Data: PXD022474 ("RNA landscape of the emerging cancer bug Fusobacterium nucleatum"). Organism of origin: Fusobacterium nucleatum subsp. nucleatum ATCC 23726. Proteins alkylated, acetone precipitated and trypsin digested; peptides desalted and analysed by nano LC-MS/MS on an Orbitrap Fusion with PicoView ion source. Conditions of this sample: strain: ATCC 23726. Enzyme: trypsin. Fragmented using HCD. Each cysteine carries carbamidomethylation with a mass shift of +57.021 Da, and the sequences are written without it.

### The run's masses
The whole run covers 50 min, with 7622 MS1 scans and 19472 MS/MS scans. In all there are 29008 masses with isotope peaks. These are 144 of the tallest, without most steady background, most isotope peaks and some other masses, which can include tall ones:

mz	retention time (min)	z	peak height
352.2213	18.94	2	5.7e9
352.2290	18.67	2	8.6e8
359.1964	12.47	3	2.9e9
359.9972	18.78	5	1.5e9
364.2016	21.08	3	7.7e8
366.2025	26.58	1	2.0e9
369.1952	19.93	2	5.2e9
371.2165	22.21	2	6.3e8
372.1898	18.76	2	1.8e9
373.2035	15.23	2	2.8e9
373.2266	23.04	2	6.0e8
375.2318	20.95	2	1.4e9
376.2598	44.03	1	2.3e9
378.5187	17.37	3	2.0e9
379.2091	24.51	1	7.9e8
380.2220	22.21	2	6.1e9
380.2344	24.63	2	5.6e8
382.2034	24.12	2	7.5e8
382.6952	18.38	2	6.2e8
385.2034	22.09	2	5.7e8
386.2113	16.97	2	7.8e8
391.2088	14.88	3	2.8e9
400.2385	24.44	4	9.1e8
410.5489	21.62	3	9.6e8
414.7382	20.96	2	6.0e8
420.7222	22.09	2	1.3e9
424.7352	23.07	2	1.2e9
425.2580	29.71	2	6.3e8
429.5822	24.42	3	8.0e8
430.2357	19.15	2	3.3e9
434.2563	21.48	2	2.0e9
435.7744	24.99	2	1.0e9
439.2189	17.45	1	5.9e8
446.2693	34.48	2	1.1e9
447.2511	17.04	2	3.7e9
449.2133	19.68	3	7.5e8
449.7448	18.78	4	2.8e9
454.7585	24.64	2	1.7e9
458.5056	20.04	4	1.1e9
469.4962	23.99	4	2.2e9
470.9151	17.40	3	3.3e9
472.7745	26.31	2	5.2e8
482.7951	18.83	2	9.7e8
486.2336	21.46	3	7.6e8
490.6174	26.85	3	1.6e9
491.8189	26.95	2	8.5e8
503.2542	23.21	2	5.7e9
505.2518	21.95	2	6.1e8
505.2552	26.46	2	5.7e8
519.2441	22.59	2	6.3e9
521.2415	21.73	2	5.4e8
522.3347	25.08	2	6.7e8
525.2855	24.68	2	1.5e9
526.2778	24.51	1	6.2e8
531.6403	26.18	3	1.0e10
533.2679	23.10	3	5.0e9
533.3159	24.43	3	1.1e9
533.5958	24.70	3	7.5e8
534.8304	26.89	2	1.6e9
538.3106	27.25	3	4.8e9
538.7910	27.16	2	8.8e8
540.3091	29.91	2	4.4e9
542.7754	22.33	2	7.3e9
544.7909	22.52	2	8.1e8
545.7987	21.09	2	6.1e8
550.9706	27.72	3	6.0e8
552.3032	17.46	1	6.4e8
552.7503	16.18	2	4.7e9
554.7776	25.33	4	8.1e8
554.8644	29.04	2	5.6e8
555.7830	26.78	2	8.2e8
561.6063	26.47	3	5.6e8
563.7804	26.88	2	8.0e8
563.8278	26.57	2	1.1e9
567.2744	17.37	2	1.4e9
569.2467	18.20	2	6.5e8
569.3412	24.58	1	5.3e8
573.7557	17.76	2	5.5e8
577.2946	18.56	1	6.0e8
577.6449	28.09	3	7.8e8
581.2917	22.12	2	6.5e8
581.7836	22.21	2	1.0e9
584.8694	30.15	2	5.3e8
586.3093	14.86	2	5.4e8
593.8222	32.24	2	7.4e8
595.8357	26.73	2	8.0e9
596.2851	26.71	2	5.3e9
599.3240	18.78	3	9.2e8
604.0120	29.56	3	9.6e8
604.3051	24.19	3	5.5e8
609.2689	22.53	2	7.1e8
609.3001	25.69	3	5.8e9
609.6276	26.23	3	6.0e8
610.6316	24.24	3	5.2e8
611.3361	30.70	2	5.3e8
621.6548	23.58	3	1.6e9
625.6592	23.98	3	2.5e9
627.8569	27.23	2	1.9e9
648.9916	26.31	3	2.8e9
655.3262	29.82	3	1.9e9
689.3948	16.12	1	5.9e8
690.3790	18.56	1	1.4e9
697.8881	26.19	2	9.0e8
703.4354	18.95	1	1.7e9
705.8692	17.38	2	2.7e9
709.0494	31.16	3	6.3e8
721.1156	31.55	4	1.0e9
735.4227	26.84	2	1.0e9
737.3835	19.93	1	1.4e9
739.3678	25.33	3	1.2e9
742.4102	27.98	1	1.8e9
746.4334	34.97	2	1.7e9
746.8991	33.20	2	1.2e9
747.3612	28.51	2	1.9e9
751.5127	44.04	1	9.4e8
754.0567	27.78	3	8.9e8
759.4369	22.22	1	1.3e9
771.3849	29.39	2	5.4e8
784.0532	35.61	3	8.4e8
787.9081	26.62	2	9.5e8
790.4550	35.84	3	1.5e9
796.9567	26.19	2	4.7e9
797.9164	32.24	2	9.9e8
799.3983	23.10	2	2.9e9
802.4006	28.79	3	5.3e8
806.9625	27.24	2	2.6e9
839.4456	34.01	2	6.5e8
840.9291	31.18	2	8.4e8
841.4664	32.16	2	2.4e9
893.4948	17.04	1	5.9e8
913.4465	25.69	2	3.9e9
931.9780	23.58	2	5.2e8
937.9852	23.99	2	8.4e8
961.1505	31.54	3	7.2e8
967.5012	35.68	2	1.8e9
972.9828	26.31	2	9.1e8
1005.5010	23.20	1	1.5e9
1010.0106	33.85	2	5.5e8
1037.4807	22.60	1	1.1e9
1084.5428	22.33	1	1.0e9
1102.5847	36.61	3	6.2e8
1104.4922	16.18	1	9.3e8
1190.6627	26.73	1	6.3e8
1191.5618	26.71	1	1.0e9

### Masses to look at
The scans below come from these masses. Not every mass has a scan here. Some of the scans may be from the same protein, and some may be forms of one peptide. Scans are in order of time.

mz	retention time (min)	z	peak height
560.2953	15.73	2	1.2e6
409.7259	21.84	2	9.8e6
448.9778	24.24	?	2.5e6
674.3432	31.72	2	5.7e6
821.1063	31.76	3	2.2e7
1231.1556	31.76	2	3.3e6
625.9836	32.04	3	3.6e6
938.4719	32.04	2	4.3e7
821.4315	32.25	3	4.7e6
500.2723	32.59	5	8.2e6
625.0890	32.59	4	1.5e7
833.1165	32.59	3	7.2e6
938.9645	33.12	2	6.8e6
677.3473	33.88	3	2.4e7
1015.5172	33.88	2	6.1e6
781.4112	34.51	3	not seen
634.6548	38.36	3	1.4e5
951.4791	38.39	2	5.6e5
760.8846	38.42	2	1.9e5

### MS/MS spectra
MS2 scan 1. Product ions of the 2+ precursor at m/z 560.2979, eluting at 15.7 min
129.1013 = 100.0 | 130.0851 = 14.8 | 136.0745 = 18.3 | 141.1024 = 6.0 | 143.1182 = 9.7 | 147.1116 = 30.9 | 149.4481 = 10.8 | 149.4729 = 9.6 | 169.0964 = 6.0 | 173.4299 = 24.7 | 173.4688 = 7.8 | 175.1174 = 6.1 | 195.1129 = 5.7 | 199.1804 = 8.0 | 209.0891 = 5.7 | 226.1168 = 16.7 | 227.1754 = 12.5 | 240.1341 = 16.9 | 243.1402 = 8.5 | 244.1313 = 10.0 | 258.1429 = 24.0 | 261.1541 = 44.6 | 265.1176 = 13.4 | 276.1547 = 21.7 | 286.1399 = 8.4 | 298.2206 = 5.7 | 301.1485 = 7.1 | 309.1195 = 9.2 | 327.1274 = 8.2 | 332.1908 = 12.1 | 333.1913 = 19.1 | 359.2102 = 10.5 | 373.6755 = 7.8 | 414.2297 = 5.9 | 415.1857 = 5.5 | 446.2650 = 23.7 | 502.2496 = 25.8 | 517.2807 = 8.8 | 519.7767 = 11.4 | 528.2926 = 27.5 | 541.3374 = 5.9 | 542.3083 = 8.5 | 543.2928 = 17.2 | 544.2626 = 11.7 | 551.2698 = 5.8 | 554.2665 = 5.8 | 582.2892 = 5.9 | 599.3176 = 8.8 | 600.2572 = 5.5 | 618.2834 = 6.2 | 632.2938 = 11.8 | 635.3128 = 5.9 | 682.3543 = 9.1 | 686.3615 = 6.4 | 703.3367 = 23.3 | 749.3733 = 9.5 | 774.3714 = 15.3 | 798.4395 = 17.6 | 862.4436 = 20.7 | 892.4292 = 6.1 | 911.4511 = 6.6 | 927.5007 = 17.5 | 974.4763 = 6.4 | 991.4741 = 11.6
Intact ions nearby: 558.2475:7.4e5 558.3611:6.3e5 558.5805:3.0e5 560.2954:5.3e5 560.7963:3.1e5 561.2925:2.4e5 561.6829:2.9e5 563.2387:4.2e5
Interpretation: KELNNM(ox)INK
Confidence in the match: almost certain
Next best: n/a
Ion assignments:
  129.10 y1-18
  130.09 y1-17
  147.11 y1
  240.13 b2-18
  243.14 b4^2
  244.13 y2-17
  258.14 b2
  261.15 y2
  373.68 b6^2
  528.29 prec-64^2
  582.29 b5-17
  599.32 b5
  618.28 y5-17
  635.31 y5
  798.44 y7-64
  862.44 y7
  991.47 y8

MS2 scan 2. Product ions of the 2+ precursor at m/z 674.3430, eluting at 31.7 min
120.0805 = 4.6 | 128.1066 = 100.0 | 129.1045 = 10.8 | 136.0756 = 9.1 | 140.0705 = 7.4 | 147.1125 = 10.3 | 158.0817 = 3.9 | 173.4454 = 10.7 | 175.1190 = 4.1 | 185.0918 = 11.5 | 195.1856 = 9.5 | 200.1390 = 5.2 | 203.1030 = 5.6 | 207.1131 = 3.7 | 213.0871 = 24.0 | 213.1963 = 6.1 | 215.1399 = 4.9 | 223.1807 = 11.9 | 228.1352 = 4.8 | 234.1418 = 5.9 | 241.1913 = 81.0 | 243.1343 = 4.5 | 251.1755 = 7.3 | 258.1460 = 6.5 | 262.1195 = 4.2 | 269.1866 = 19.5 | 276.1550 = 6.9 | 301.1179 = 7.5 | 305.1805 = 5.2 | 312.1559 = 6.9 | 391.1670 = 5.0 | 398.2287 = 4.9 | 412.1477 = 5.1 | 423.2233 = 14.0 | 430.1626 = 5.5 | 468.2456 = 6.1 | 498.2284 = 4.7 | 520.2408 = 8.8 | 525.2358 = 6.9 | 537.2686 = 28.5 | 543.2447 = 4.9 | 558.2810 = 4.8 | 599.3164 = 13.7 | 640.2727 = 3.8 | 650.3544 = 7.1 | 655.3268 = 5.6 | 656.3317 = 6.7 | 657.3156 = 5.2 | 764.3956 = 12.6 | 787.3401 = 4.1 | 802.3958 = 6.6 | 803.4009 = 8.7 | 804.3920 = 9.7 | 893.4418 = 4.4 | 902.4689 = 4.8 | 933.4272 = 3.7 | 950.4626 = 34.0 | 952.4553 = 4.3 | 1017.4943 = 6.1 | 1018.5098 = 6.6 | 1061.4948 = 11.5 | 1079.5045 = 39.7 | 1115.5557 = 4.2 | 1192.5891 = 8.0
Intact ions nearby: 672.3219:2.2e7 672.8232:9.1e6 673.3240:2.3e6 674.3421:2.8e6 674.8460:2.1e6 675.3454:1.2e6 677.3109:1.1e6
Interpretation: (ac)-LLEGENINFEK
Confidence in the match: more likely than not
Next best: n/a
Ion assignments:
  120.08 immonium F
  128.11 a1
  147.11 y1
  200.14 internal NI-28
  215.14 internal LE-28
  228.14 internal NI
  241.19 a2
  243.13 internal LE
  251.18 b2-18
  258.15 y2-18
  262.12 internal NF
  269.19 b2
  276.16 y2
  301.12 internal GEN
  398.23 b3
  423.22 y3
  520.24 y4-17
  537.27 y4
  650.35 y5
  764.40 y6
  893.44 y7
  933.43 y8-17
  950.46 y8
  1061.49 y9-18
  1079.50 y9
  1192.59 y10

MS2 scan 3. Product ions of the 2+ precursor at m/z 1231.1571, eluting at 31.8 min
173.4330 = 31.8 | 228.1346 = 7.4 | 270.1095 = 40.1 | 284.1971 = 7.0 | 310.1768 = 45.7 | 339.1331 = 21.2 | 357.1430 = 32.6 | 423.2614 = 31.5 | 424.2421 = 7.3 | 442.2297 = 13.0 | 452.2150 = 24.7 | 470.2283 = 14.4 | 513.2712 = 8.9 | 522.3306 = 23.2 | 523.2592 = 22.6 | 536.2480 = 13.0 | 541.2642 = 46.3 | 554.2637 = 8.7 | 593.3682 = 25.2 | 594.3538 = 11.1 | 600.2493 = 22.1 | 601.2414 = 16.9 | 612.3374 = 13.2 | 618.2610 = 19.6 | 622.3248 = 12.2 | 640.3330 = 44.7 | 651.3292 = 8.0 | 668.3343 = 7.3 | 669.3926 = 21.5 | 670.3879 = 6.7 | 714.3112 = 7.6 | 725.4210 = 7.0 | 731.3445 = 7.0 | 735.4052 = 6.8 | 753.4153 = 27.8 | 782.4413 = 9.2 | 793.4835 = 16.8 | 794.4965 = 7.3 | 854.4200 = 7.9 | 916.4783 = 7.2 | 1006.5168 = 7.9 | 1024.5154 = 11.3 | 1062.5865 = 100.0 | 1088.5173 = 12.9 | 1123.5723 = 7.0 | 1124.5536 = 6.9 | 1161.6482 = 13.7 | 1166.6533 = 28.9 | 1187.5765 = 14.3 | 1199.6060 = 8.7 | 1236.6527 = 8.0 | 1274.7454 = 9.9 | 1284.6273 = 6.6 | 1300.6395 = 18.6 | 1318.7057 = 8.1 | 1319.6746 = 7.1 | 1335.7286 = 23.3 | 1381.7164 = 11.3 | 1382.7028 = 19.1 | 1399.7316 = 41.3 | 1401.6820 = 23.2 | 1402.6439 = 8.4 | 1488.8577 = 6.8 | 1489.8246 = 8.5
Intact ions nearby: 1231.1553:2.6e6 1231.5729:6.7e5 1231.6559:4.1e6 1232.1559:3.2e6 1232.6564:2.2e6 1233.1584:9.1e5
Interpretation: ELNNM(ox)INKDVLVPGDSIAVLYK
Confidence in the match: almost certain
Next best: n/a
Ion assignments:
  228.13 internal LN
  270.11 internal PGD
  284.20 internal IAV
  310.18 y2
  357.14 internal PGDS
  423.26 y3
  470.23 internal PGDSI
  522.33 y4
  541.26 internal PGDSIA
  593.37 y5
  600.25 b5-18
  618.26 b5
  714.31 b6-17
  731.34 b6
  793.48 y7
  1024.52 b9-64
  1062.59 y10
  1088.52 b9
  1123.57 b10-64
  1161.65 y11
  1166.65 y21^2
  1187.58 b10
  1274.75 y12
  1335.73 b12-64
  1381.72 b12-18
  1382.70 b12-17
  1399.73 b12
  1488.86 y14

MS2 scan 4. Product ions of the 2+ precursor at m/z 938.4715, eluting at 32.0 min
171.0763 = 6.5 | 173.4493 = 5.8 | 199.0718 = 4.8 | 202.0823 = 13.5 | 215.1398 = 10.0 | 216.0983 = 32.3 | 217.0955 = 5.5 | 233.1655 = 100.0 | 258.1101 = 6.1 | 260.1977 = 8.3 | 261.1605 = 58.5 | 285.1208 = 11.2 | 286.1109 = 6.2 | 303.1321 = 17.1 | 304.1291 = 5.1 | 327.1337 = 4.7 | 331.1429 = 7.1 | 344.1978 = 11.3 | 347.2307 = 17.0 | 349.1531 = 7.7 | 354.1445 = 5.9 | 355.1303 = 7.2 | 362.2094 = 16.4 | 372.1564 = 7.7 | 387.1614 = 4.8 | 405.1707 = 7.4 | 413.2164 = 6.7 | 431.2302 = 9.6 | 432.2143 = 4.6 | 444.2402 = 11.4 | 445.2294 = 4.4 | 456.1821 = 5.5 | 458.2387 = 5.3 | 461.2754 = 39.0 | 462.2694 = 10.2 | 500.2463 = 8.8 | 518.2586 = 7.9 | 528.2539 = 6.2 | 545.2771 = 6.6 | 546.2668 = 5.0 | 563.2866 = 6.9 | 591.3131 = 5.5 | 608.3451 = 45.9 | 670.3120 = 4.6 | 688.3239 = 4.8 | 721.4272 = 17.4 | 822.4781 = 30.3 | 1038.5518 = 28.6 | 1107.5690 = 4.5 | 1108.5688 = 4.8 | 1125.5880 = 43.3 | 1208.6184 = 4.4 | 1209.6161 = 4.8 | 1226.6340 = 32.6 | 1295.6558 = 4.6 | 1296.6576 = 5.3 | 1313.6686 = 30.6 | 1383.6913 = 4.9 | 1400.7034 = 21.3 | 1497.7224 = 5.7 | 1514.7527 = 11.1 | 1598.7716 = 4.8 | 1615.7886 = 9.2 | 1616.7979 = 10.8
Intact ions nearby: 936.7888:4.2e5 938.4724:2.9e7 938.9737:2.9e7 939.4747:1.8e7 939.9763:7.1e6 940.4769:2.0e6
Interpretation: FLTNSSTSTDTLFNSIK
Confidence in the match: almost certain
Next best: n/a
Ion assignments:
  202.08 internal NS
  215.14 internal LT
  216.10 internal TN
  233.17 a2
  260.20 y2
  261.16 b2
  285.12 internal TNS-18
  303.13 internal TNS
  331.14 internal FNS-18
  344.20 b3-18
  347.23 y3
  349.15 internal FNS
  362.21 b3
  458.24 b4-18
  461.28 y4
  545.28 b5-18
  563.29 b5
  591.31 y5-17
  608.35 y5
  721.43 y6
  822.48 y7
  1038.55 y9
  1107.57 y10-18
  1108.57 y10-17
  1125.59 y10
  1208.62 y11-18
  1209.62 y11-17
  1226.63 y11
  1295.66 y12-18
  1296.66 y12-18 13C
  1313.67 y12
  1400.70 y13
  1497.72 y14-17
  1514.75 y14
  1598.77 y15-17
  1615.79 y15
  1616.80 y15 13C

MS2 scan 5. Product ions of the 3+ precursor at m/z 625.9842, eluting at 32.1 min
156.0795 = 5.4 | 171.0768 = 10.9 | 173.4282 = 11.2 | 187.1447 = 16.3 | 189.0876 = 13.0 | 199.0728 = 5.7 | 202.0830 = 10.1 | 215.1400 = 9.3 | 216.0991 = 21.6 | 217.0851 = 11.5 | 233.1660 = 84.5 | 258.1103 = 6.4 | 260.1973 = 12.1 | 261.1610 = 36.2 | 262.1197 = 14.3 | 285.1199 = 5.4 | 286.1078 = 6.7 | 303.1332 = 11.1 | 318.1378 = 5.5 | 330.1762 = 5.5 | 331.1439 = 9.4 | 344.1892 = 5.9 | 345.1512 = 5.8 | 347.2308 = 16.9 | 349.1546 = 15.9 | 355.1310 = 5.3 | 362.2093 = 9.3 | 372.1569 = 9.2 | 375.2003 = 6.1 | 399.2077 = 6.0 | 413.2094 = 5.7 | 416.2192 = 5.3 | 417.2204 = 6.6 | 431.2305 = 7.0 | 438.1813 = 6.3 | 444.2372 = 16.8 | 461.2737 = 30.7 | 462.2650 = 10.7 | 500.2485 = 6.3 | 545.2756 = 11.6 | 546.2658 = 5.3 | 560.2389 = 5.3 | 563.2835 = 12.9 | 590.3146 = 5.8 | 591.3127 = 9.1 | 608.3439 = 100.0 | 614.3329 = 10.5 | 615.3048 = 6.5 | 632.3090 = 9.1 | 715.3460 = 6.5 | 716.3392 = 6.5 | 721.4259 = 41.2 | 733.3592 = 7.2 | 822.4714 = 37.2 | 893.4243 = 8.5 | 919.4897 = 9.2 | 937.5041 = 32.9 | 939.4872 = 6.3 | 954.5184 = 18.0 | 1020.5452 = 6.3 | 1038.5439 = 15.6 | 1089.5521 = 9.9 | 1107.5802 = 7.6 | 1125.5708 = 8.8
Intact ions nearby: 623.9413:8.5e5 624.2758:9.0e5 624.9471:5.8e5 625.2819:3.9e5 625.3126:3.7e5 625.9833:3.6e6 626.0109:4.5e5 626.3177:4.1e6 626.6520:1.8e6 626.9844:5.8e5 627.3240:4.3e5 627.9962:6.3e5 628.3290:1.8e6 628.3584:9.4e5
The same neutral mass as scan 4, in a different charge state and at about the same time. The peaks in common include that scan's y2, y3, y4, y5, y6, y7, y9 and y10.
Interpretation: FLTNSSTSTDTLFNSIK
Confidence in the match: almost certain
Next best: n/a
Ion assignments:
  171.08 internal ST-18
  187.14 internal LT-28
  189.09 internal ST
  202.08 internal NS
  215.14 internal LT
  216.10 internal TN
  233.17 a2
  260.20 y2
  261.16 b2
  262.12 internal FN
  285.12 internal TNS-18
  303.13 internal TNS
  331.14 internal FNS-18
  347.23 y3
  349.15 internal FNS
  362.21 b3
  461.27 y4
  545.28 b5-18
  546.27 b5-17
  563.28 b5
  591.31 y5-17
  608.34 y5
  632.31 b6-18
  721.43 y6
  733.36 b7-18
  822.47 y7
  919.49 y8-18
  937.50 y8
  1020.55 y9-18
  1038.54 y9
  1107.58 y10-18
  1125.57 y10

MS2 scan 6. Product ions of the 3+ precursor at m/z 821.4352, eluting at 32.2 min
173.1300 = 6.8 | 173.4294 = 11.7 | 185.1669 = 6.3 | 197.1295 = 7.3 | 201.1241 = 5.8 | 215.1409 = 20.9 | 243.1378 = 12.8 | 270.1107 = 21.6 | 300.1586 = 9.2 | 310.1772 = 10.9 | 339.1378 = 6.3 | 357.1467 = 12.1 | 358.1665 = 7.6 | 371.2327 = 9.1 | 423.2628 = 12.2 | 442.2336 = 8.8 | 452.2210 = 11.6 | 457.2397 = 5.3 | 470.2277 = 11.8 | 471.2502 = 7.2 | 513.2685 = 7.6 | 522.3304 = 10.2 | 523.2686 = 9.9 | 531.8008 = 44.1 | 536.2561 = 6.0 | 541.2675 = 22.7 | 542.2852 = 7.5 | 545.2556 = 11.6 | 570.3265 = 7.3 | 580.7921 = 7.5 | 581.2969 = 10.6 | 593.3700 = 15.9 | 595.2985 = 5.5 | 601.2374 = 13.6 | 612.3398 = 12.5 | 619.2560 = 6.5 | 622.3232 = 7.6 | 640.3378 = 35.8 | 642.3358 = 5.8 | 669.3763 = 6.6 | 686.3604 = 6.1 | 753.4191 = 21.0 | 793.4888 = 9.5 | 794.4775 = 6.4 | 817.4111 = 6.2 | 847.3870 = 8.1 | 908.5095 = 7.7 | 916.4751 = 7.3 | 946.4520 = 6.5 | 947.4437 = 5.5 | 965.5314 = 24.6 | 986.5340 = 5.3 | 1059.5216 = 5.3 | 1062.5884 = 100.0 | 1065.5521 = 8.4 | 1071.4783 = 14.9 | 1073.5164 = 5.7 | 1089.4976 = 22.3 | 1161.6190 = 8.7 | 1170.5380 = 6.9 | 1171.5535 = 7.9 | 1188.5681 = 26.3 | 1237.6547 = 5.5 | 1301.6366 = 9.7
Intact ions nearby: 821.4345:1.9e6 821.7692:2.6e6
Compared with scan 3, the neutral mass is about 0.98 Da heavier. Recurring here: that scan's y2, y3, y4, y5, y7 and y10. Shifted by that mass: scan 3's b5 to 619.26, b9 to 1089.50, b10 to 1188.57.
Interpretation: ELN(deam)NM(ox)INKDVLVPGDSIAVLYK
Confidence in the match: more likely than not
Next best: ELNN(deam)M(ox)INKDVLVPGDSIAVLYK (less likely); ELNNM(ox)IN(deam)KDVLVPGDSIAVLYK (less likely)
Localization is not certain.
Ion assignments (top candidate):
  173.13 internal SI-28
  197.13 internal VP
  201.12 internal SI
  215.14 a2
  243.14 b2
  270.11 internal PGD
  310.18 y2
  358.17 b3
  371.23 internal SIAV
  423.26 y3
  470.23 internal PGDSI
  522.33 y4
  531.80 y10^2
  536.26 b9-18^2
  541.27 internal PGDSIA
  545.26 b9^2
  593.37 y5
  601.24 b5-18
  619.26 b5
  642.34 b11-18^2
  793.49 y7
  908.51 y8
  965.53 y9
  1062.59 y10
  1071.48 b9-18
  1089.50 b9
  1170.54 b10-18
  1171.55 b10-17
  1188.57 b10
  1237.65 b11-64
  1301.64 b11

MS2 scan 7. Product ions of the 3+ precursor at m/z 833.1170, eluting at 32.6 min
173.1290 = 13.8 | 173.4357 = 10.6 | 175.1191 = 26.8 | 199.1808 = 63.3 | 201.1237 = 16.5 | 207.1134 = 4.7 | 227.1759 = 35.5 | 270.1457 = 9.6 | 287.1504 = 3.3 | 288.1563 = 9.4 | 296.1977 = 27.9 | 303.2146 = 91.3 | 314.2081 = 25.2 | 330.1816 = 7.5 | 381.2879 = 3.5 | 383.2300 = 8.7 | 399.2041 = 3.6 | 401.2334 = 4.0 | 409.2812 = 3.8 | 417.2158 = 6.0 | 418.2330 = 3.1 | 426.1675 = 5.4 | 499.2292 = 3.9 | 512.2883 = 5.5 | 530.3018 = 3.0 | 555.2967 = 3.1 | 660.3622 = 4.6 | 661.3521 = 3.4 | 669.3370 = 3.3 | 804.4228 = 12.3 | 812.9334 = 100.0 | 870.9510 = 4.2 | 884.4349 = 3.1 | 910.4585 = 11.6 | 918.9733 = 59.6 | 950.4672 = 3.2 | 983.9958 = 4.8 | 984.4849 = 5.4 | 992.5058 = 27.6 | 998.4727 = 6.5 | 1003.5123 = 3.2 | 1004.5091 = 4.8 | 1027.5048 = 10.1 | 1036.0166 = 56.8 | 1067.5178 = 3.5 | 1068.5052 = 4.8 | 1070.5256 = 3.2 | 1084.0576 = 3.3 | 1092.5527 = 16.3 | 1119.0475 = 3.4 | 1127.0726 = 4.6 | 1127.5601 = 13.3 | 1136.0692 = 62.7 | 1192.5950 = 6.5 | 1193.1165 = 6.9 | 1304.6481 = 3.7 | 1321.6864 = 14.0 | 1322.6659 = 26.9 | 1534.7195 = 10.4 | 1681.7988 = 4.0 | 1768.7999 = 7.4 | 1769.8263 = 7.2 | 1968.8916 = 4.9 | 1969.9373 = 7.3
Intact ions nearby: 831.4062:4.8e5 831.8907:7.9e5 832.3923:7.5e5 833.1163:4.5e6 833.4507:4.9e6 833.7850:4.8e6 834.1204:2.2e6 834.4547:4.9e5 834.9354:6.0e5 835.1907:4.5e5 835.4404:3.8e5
Interpretation: LLSLSFPDFRPLINNTNHDKR
Confidence in the match: almost certain
Next best: n/a
Ion assignments:
  173.13 internal LS-28
  175.12 y1
  199.18 a2
  201.12 internal LS
  227.18 b2
  270.15 internal SLS-18
  288.16 internal SLS
  296.20 b3-18
  303.21 y2
  314.21 b3
  409.28 b4-18
  418.23 y3
  555.30 y4
  661.35 y11^2
  669.34 y5
  804.42 y13-17^2
  812.93 y13^2
  884.43 y7
  910.46 y15-17^2
  918.97 y15^2
  984.00 y16-17^2
  992.51 y16^2
  998.47 y8
  1027.50 y17-17^2
  1036.02 y17^2
  1084.06 y18-17^2
  1092.55 y18^2
  1127.07 y19-18^2
  1127.56 y19-17^2
  1136.07 y19^2
  1304.65 y11-17
  1321.69 y11

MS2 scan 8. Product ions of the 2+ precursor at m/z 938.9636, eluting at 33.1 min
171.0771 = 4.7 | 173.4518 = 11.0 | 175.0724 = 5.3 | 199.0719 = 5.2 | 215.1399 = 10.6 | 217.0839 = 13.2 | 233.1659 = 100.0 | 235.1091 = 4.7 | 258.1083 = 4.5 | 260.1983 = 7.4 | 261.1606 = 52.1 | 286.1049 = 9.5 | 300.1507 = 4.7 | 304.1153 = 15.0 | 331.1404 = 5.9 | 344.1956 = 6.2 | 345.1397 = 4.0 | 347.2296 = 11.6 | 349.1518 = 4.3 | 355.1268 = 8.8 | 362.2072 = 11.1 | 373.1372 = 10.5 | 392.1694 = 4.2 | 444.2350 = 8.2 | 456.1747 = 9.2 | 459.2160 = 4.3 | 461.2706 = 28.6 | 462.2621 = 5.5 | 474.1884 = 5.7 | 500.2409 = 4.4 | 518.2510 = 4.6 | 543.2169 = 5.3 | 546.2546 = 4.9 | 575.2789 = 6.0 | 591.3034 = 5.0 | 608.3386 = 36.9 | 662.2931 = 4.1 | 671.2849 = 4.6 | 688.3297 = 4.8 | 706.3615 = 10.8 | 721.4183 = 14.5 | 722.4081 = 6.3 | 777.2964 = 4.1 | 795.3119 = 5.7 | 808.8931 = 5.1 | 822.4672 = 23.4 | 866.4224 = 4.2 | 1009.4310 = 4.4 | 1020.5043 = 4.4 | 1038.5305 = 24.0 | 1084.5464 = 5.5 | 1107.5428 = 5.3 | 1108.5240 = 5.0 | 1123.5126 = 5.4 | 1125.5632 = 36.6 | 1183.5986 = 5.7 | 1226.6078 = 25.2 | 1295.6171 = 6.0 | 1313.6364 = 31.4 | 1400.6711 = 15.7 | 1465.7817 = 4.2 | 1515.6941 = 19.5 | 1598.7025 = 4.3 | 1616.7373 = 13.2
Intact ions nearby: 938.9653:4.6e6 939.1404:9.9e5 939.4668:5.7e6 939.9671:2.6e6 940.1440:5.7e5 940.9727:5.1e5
Relative to scan 5, the neutral mass is about 0.98 Da heavier. Shared peaks include that scan's y2, y3, y4, y5, y6, y7, y9 and y10.
Interpretation: FLTN(deam)SSTSTDTLFNSIK
Confidence in the match: almost certain
Next best: n/a
Ion assignments:
  233.17 a2
  260.20 y2
  261.16 b2
  344.20 b3-18
  347.23 y3
  362.21 b3
  444.24 y4-17
  459.22 b4-18
  461.27 y4
  546.25 b5-18
  591.30 y5-17
  608.34 y5
  721.42 y6
  808.89 y15^2
  822.47 y7
  1038.53 y9
  1107.54 y10-18
  1108.52 y10-17
  1125.56 y10
  1226.61 y11
  1295.62 y12-18
  1313.64 y12
  1400.67 y13
  1515.69 y14
  1616.74 y15

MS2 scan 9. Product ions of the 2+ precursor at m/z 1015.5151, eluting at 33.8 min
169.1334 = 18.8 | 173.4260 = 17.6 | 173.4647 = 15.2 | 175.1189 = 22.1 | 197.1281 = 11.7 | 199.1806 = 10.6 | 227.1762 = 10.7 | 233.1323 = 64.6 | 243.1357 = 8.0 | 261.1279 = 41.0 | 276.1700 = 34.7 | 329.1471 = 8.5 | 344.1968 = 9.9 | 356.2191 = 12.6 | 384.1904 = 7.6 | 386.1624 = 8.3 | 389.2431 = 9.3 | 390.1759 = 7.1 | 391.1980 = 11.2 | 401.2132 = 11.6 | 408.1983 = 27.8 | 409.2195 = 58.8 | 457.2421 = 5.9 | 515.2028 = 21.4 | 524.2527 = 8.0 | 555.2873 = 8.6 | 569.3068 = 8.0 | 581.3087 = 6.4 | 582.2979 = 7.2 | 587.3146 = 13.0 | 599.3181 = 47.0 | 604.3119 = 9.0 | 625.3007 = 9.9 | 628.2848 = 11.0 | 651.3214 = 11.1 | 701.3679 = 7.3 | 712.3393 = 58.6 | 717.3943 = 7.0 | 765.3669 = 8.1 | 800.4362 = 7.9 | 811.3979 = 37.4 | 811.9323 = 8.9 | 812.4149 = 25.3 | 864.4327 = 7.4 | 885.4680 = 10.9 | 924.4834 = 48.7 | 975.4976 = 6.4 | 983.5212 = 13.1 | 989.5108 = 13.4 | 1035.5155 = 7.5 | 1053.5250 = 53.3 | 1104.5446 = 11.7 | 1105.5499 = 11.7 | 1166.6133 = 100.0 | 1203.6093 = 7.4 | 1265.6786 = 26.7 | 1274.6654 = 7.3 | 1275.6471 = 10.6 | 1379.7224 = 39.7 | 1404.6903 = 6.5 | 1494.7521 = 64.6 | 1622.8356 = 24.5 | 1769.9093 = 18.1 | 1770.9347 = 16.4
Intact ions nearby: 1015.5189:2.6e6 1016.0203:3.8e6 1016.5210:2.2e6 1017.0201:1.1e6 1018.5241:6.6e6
Interpretation: M(ox)IFKDNVLELVSTDSFR
Confidence in the match: almost certain
Next best: n/a
Ion assignments:
  175.12 y1
  197.13 b2-64
  233.13 a2
  243.14 internal LE
  261.13 b2
  276.17 internal FK
  329.15 internal DNV
  344.20 b3-64
  356.22 internal LEL
  391.20 internal FKD
  408.20 b3
  409.22 y3
  457.24 internal KDNV
  524.25 y4
  625.30 y5
  651.32 b5
  701.37 b6-64
  712.34 y6
  765.37 b6
  800.44 b7-64
  811.40 y7
  811.93 y14^2
  864.43 b7
  885.47 y15^2
  924.48 y8
  983.52 prec-64^2
  1035.52 y9-18
  1053.53 y9
  1166.61 y10
  1265.68 y11
  1379.72 y12
  1494.75 y13
  1622.84 y14
  1769.91 y15

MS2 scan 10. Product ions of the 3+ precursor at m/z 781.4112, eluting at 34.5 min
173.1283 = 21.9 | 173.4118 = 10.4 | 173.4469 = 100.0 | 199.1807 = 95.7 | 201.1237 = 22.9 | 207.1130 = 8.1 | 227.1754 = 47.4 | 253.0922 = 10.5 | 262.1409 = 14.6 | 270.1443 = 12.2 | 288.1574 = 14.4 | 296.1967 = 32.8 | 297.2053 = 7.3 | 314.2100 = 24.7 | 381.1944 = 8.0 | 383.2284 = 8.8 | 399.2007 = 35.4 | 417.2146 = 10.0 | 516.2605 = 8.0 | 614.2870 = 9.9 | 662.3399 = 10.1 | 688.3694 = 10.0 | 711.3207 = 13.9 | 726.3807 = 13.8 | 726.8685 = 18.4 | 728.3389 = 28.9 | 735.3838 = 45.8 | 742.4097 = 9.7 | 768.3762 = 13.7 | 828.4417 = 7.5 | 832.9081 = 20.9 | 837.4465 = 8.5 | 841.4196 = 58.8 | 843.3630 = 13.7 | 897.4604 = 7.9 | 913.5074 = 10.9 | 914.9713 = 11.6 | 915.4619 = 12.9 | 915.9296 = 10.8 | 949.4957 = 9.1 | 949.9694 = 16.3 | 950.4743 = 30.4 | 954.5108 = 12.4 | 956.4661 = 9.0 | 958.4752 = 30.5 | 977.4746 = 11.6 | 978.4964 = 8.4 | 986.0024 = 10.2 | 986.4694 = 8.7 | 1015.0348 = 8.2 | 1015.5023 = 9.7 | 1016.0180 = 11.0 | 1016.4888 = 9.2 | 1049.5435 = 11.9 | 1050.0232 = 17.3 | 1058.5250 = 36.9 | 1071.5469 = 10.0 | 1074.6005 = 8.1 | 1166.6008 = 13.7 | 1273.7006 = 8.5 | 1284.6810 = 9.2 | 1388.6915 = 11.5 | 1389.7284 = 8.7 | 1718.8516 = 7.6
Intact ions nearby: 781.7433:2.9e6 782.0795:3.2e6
Compared with scan 7, this peptide measures about 155.12 Da lighter. Shared peaks include scan 7's b2 and b3. Moved by the same mass, divided by the ion's charge: that scan's y8 to 843.36 (y7 here), y13^2 to 735.38 (y12^2 here), y15^2 to 841.42 (y14^2 here), y17^2 to 958.48 (y16^2 here), y19^2 to 1058.53 (y18^2 here).
Interpretation: LLSLSFPDFRPLIN(deam)NTNHDK
Confidence in the match: highly likely
Next best: n/a
Ion assignments:
  173.13 internal LS-28
  199.18 a2
  201.12 internal LS
  227.18 b2
  253.09 internal HD
  262.14 y2
  270.14 internal SLS-18
  288.16 internal SLS
  296.20 b3-18
  314.21 b3
  381.19 y3-18
  399.20 y3
  516.26 internal PDFR
  614.29 y5
  726.38 y12-18^2
  726.87 y12-17^2
  728.34 y6
  735.38 y12^2
  832.91 y14-17^2
  841.42 y14^2
  843.36 y7
  949.97 y16-17^2
  950.47 y16-17^2 13C
  958.48 y16^2
  1050.02 y18-17^2
  1058.53 y18^2
  1166.60 y10
  1273.70 b11

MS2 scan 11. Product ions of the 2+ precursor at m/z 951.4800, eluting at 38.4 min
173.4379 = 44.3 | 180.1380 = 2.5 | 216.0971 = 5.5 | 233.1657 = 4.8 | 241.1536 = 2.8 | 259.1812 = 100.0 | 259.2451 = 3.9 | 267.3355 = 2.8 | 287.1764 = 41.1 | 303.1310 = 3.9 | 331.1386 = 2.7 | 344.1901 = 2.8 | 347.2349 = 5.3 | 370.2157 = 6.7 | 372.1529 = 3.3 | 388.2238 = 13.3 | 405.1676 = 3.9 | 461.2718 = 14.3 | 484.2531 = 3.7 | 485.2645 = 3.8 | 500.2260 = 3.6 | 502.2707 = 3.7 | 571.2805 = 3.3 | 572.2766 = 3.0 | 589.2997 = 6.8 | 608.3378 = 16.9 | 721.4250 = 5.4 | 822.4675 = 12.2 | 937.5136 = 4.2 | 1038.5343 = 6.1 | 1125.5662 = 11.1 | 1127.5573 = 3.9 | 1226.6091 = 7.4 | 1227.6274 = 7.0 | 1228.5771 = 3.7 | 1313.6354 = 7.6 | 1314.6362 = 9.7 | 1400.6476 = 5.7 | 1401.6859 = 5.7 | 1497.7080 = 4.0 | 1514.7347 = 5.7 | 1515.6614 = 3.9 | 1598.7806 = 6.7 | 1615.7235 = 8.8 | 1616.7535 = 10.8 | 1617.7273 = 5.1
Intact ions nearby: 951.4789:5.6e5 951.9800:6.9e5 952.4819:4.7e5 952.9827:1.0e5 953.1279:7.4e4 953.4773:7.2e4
Against scan 5, the neutral mass is about 26.01 Da heavier. Recurring here: that scan's y3, y4, y5, y6, y7, y8, y9 and y10. Moved by the same mass: that scan's b2 to 287.18, b3 to 388.22, b5 to 589.30.
Interpretation: (+26)-FLTNSSTSTDTLFNSIK
Confidence in the match: highly likely
Next best: n/a
Ion assignments:
  216.10 internal TN
  259.18 a2
  287.18 b2
  303.13 internal TNS
  347.23 y3
  370.22 b3-18
  388.22 b3
  461.27 y4
  484.25 b4-18
  502.27 b4
  571.28 b5-18
  572.28 b5-17
  589.30 b5
  608.34 y5
  721.43 y6
  822.47 y7
  937.51 y8
  1038.53 y9
  1125.57 y10
  1226.61 y11
  1313.64 y12
  1314.64 y12 13C
  1497.71 y14-17
  1514.73 y14
  1598.78 y15-17

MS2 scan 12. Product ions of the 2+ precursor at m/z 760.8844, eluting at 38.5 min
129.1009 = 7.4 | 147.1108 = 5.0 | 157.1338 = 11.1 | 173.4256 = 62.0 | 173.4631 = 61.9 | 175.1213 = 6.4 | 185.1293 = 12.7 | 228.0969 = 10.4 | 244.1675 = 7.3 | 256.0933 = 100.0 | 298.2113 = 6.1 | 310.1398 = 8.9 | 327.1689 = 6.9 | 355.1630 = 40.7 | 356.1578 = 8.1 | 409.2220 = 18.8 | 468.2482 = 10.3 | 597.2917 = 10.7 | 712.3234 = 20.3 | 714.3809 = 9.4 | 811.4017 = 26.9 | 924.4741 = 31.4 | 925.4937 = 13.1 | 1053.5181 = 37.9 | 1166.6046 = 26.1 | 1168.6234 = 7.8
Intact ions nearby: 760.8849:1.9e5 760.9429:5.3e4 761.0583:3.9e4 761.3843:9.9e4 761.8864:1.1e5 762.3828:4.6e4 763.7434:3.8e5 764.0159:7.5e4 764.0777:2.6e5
Compared with scan 9, the neutral mass is about 509.26 Da lighter. The peaks in common include scan 9's y1, y3, y6, y7, y8, y9 and y10. Shifted by that mass: scan 9's b7 to 355.16 (b3 here).
Interpretation: (+26)-DNVLELVSTDSFR
Confidence in the match: highly likely
Next best: n/a
Ion assignments:
  175.12 y1
  228.10 a2
  256.09 b2
  327.17 a3
  355.16 b3
  409.22 y3
  468.25 b4
  597.29 b5
  712.32 y6
  811.40 y7
  924.47 y8
  1053.52 y9
  1166.60 y10

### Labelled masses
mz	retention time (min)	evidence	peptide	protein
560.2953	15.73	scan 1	KELNNM(ox)INK	dnaN
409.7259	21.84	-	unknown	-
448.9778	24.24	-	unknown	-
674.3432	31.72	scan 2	(ac)-LLEGENINFEK (uncertain)	dnaN, if the peptide is right
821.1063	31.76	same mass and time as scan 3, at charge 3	ELNNM(ox)INKDVLVPGDSIAVLYK	dnaN
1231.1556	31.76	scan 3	ELNNM(ox)INKDVLVPGDSIAVLYK	dnaN
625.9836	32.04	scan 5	FLTNSSTSTDTLFNSIK	dnaN
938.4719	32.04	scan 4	FLTNSSTSTDTLFNSIK	dnaN
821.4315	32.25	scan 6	ELN(deam)NM(ox)INKDVLVPGDSIAVLYK (site uncertain)	dnaN
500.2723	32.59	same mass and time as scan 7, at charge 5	LLSLSFPDFRPLINNTNHDKR	dnaN
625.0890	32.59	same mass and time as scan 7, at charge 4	LLSLSFPDFRPLINNTNHDKR	dnaN
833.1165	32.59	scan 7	LLSLSFPDFRPLINNTNHDKR	dnaN
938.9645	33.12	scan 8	FLTN(deam)SSTSTDTLFNSIK	dnaN
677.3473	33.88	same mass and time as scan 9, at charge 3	M(ox)IFKDNVLELVSTDSFR	dnaN
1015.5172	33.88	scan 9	M(ox)IFKDNVLELVSTDSFR	dnaN
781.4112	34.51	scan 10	LLSLSFPDFRPLIN(deam)NTNHDK	dnaN
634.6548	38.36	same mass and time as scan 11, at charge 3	(+26)-FLTNSSTSTDTLFNSIK	dnaN
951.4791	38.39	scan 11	(+26)-FLTNSSTSTDTLFNSIK	dnaN
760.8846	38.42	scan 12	(+26)-DNVLELVSTDSFR	dnaN

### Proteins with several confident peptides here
- Scans 1, 3, 4, 5, 6, 7, 8, 9, 10, 11 and 12: 7 peptides of DNA polymerase III, beta subunit (dnaN, D5RAM5). These scans cover residues 138-171, 177-199 and 230-250 of its 364 residues. Scan 2 may belong here too.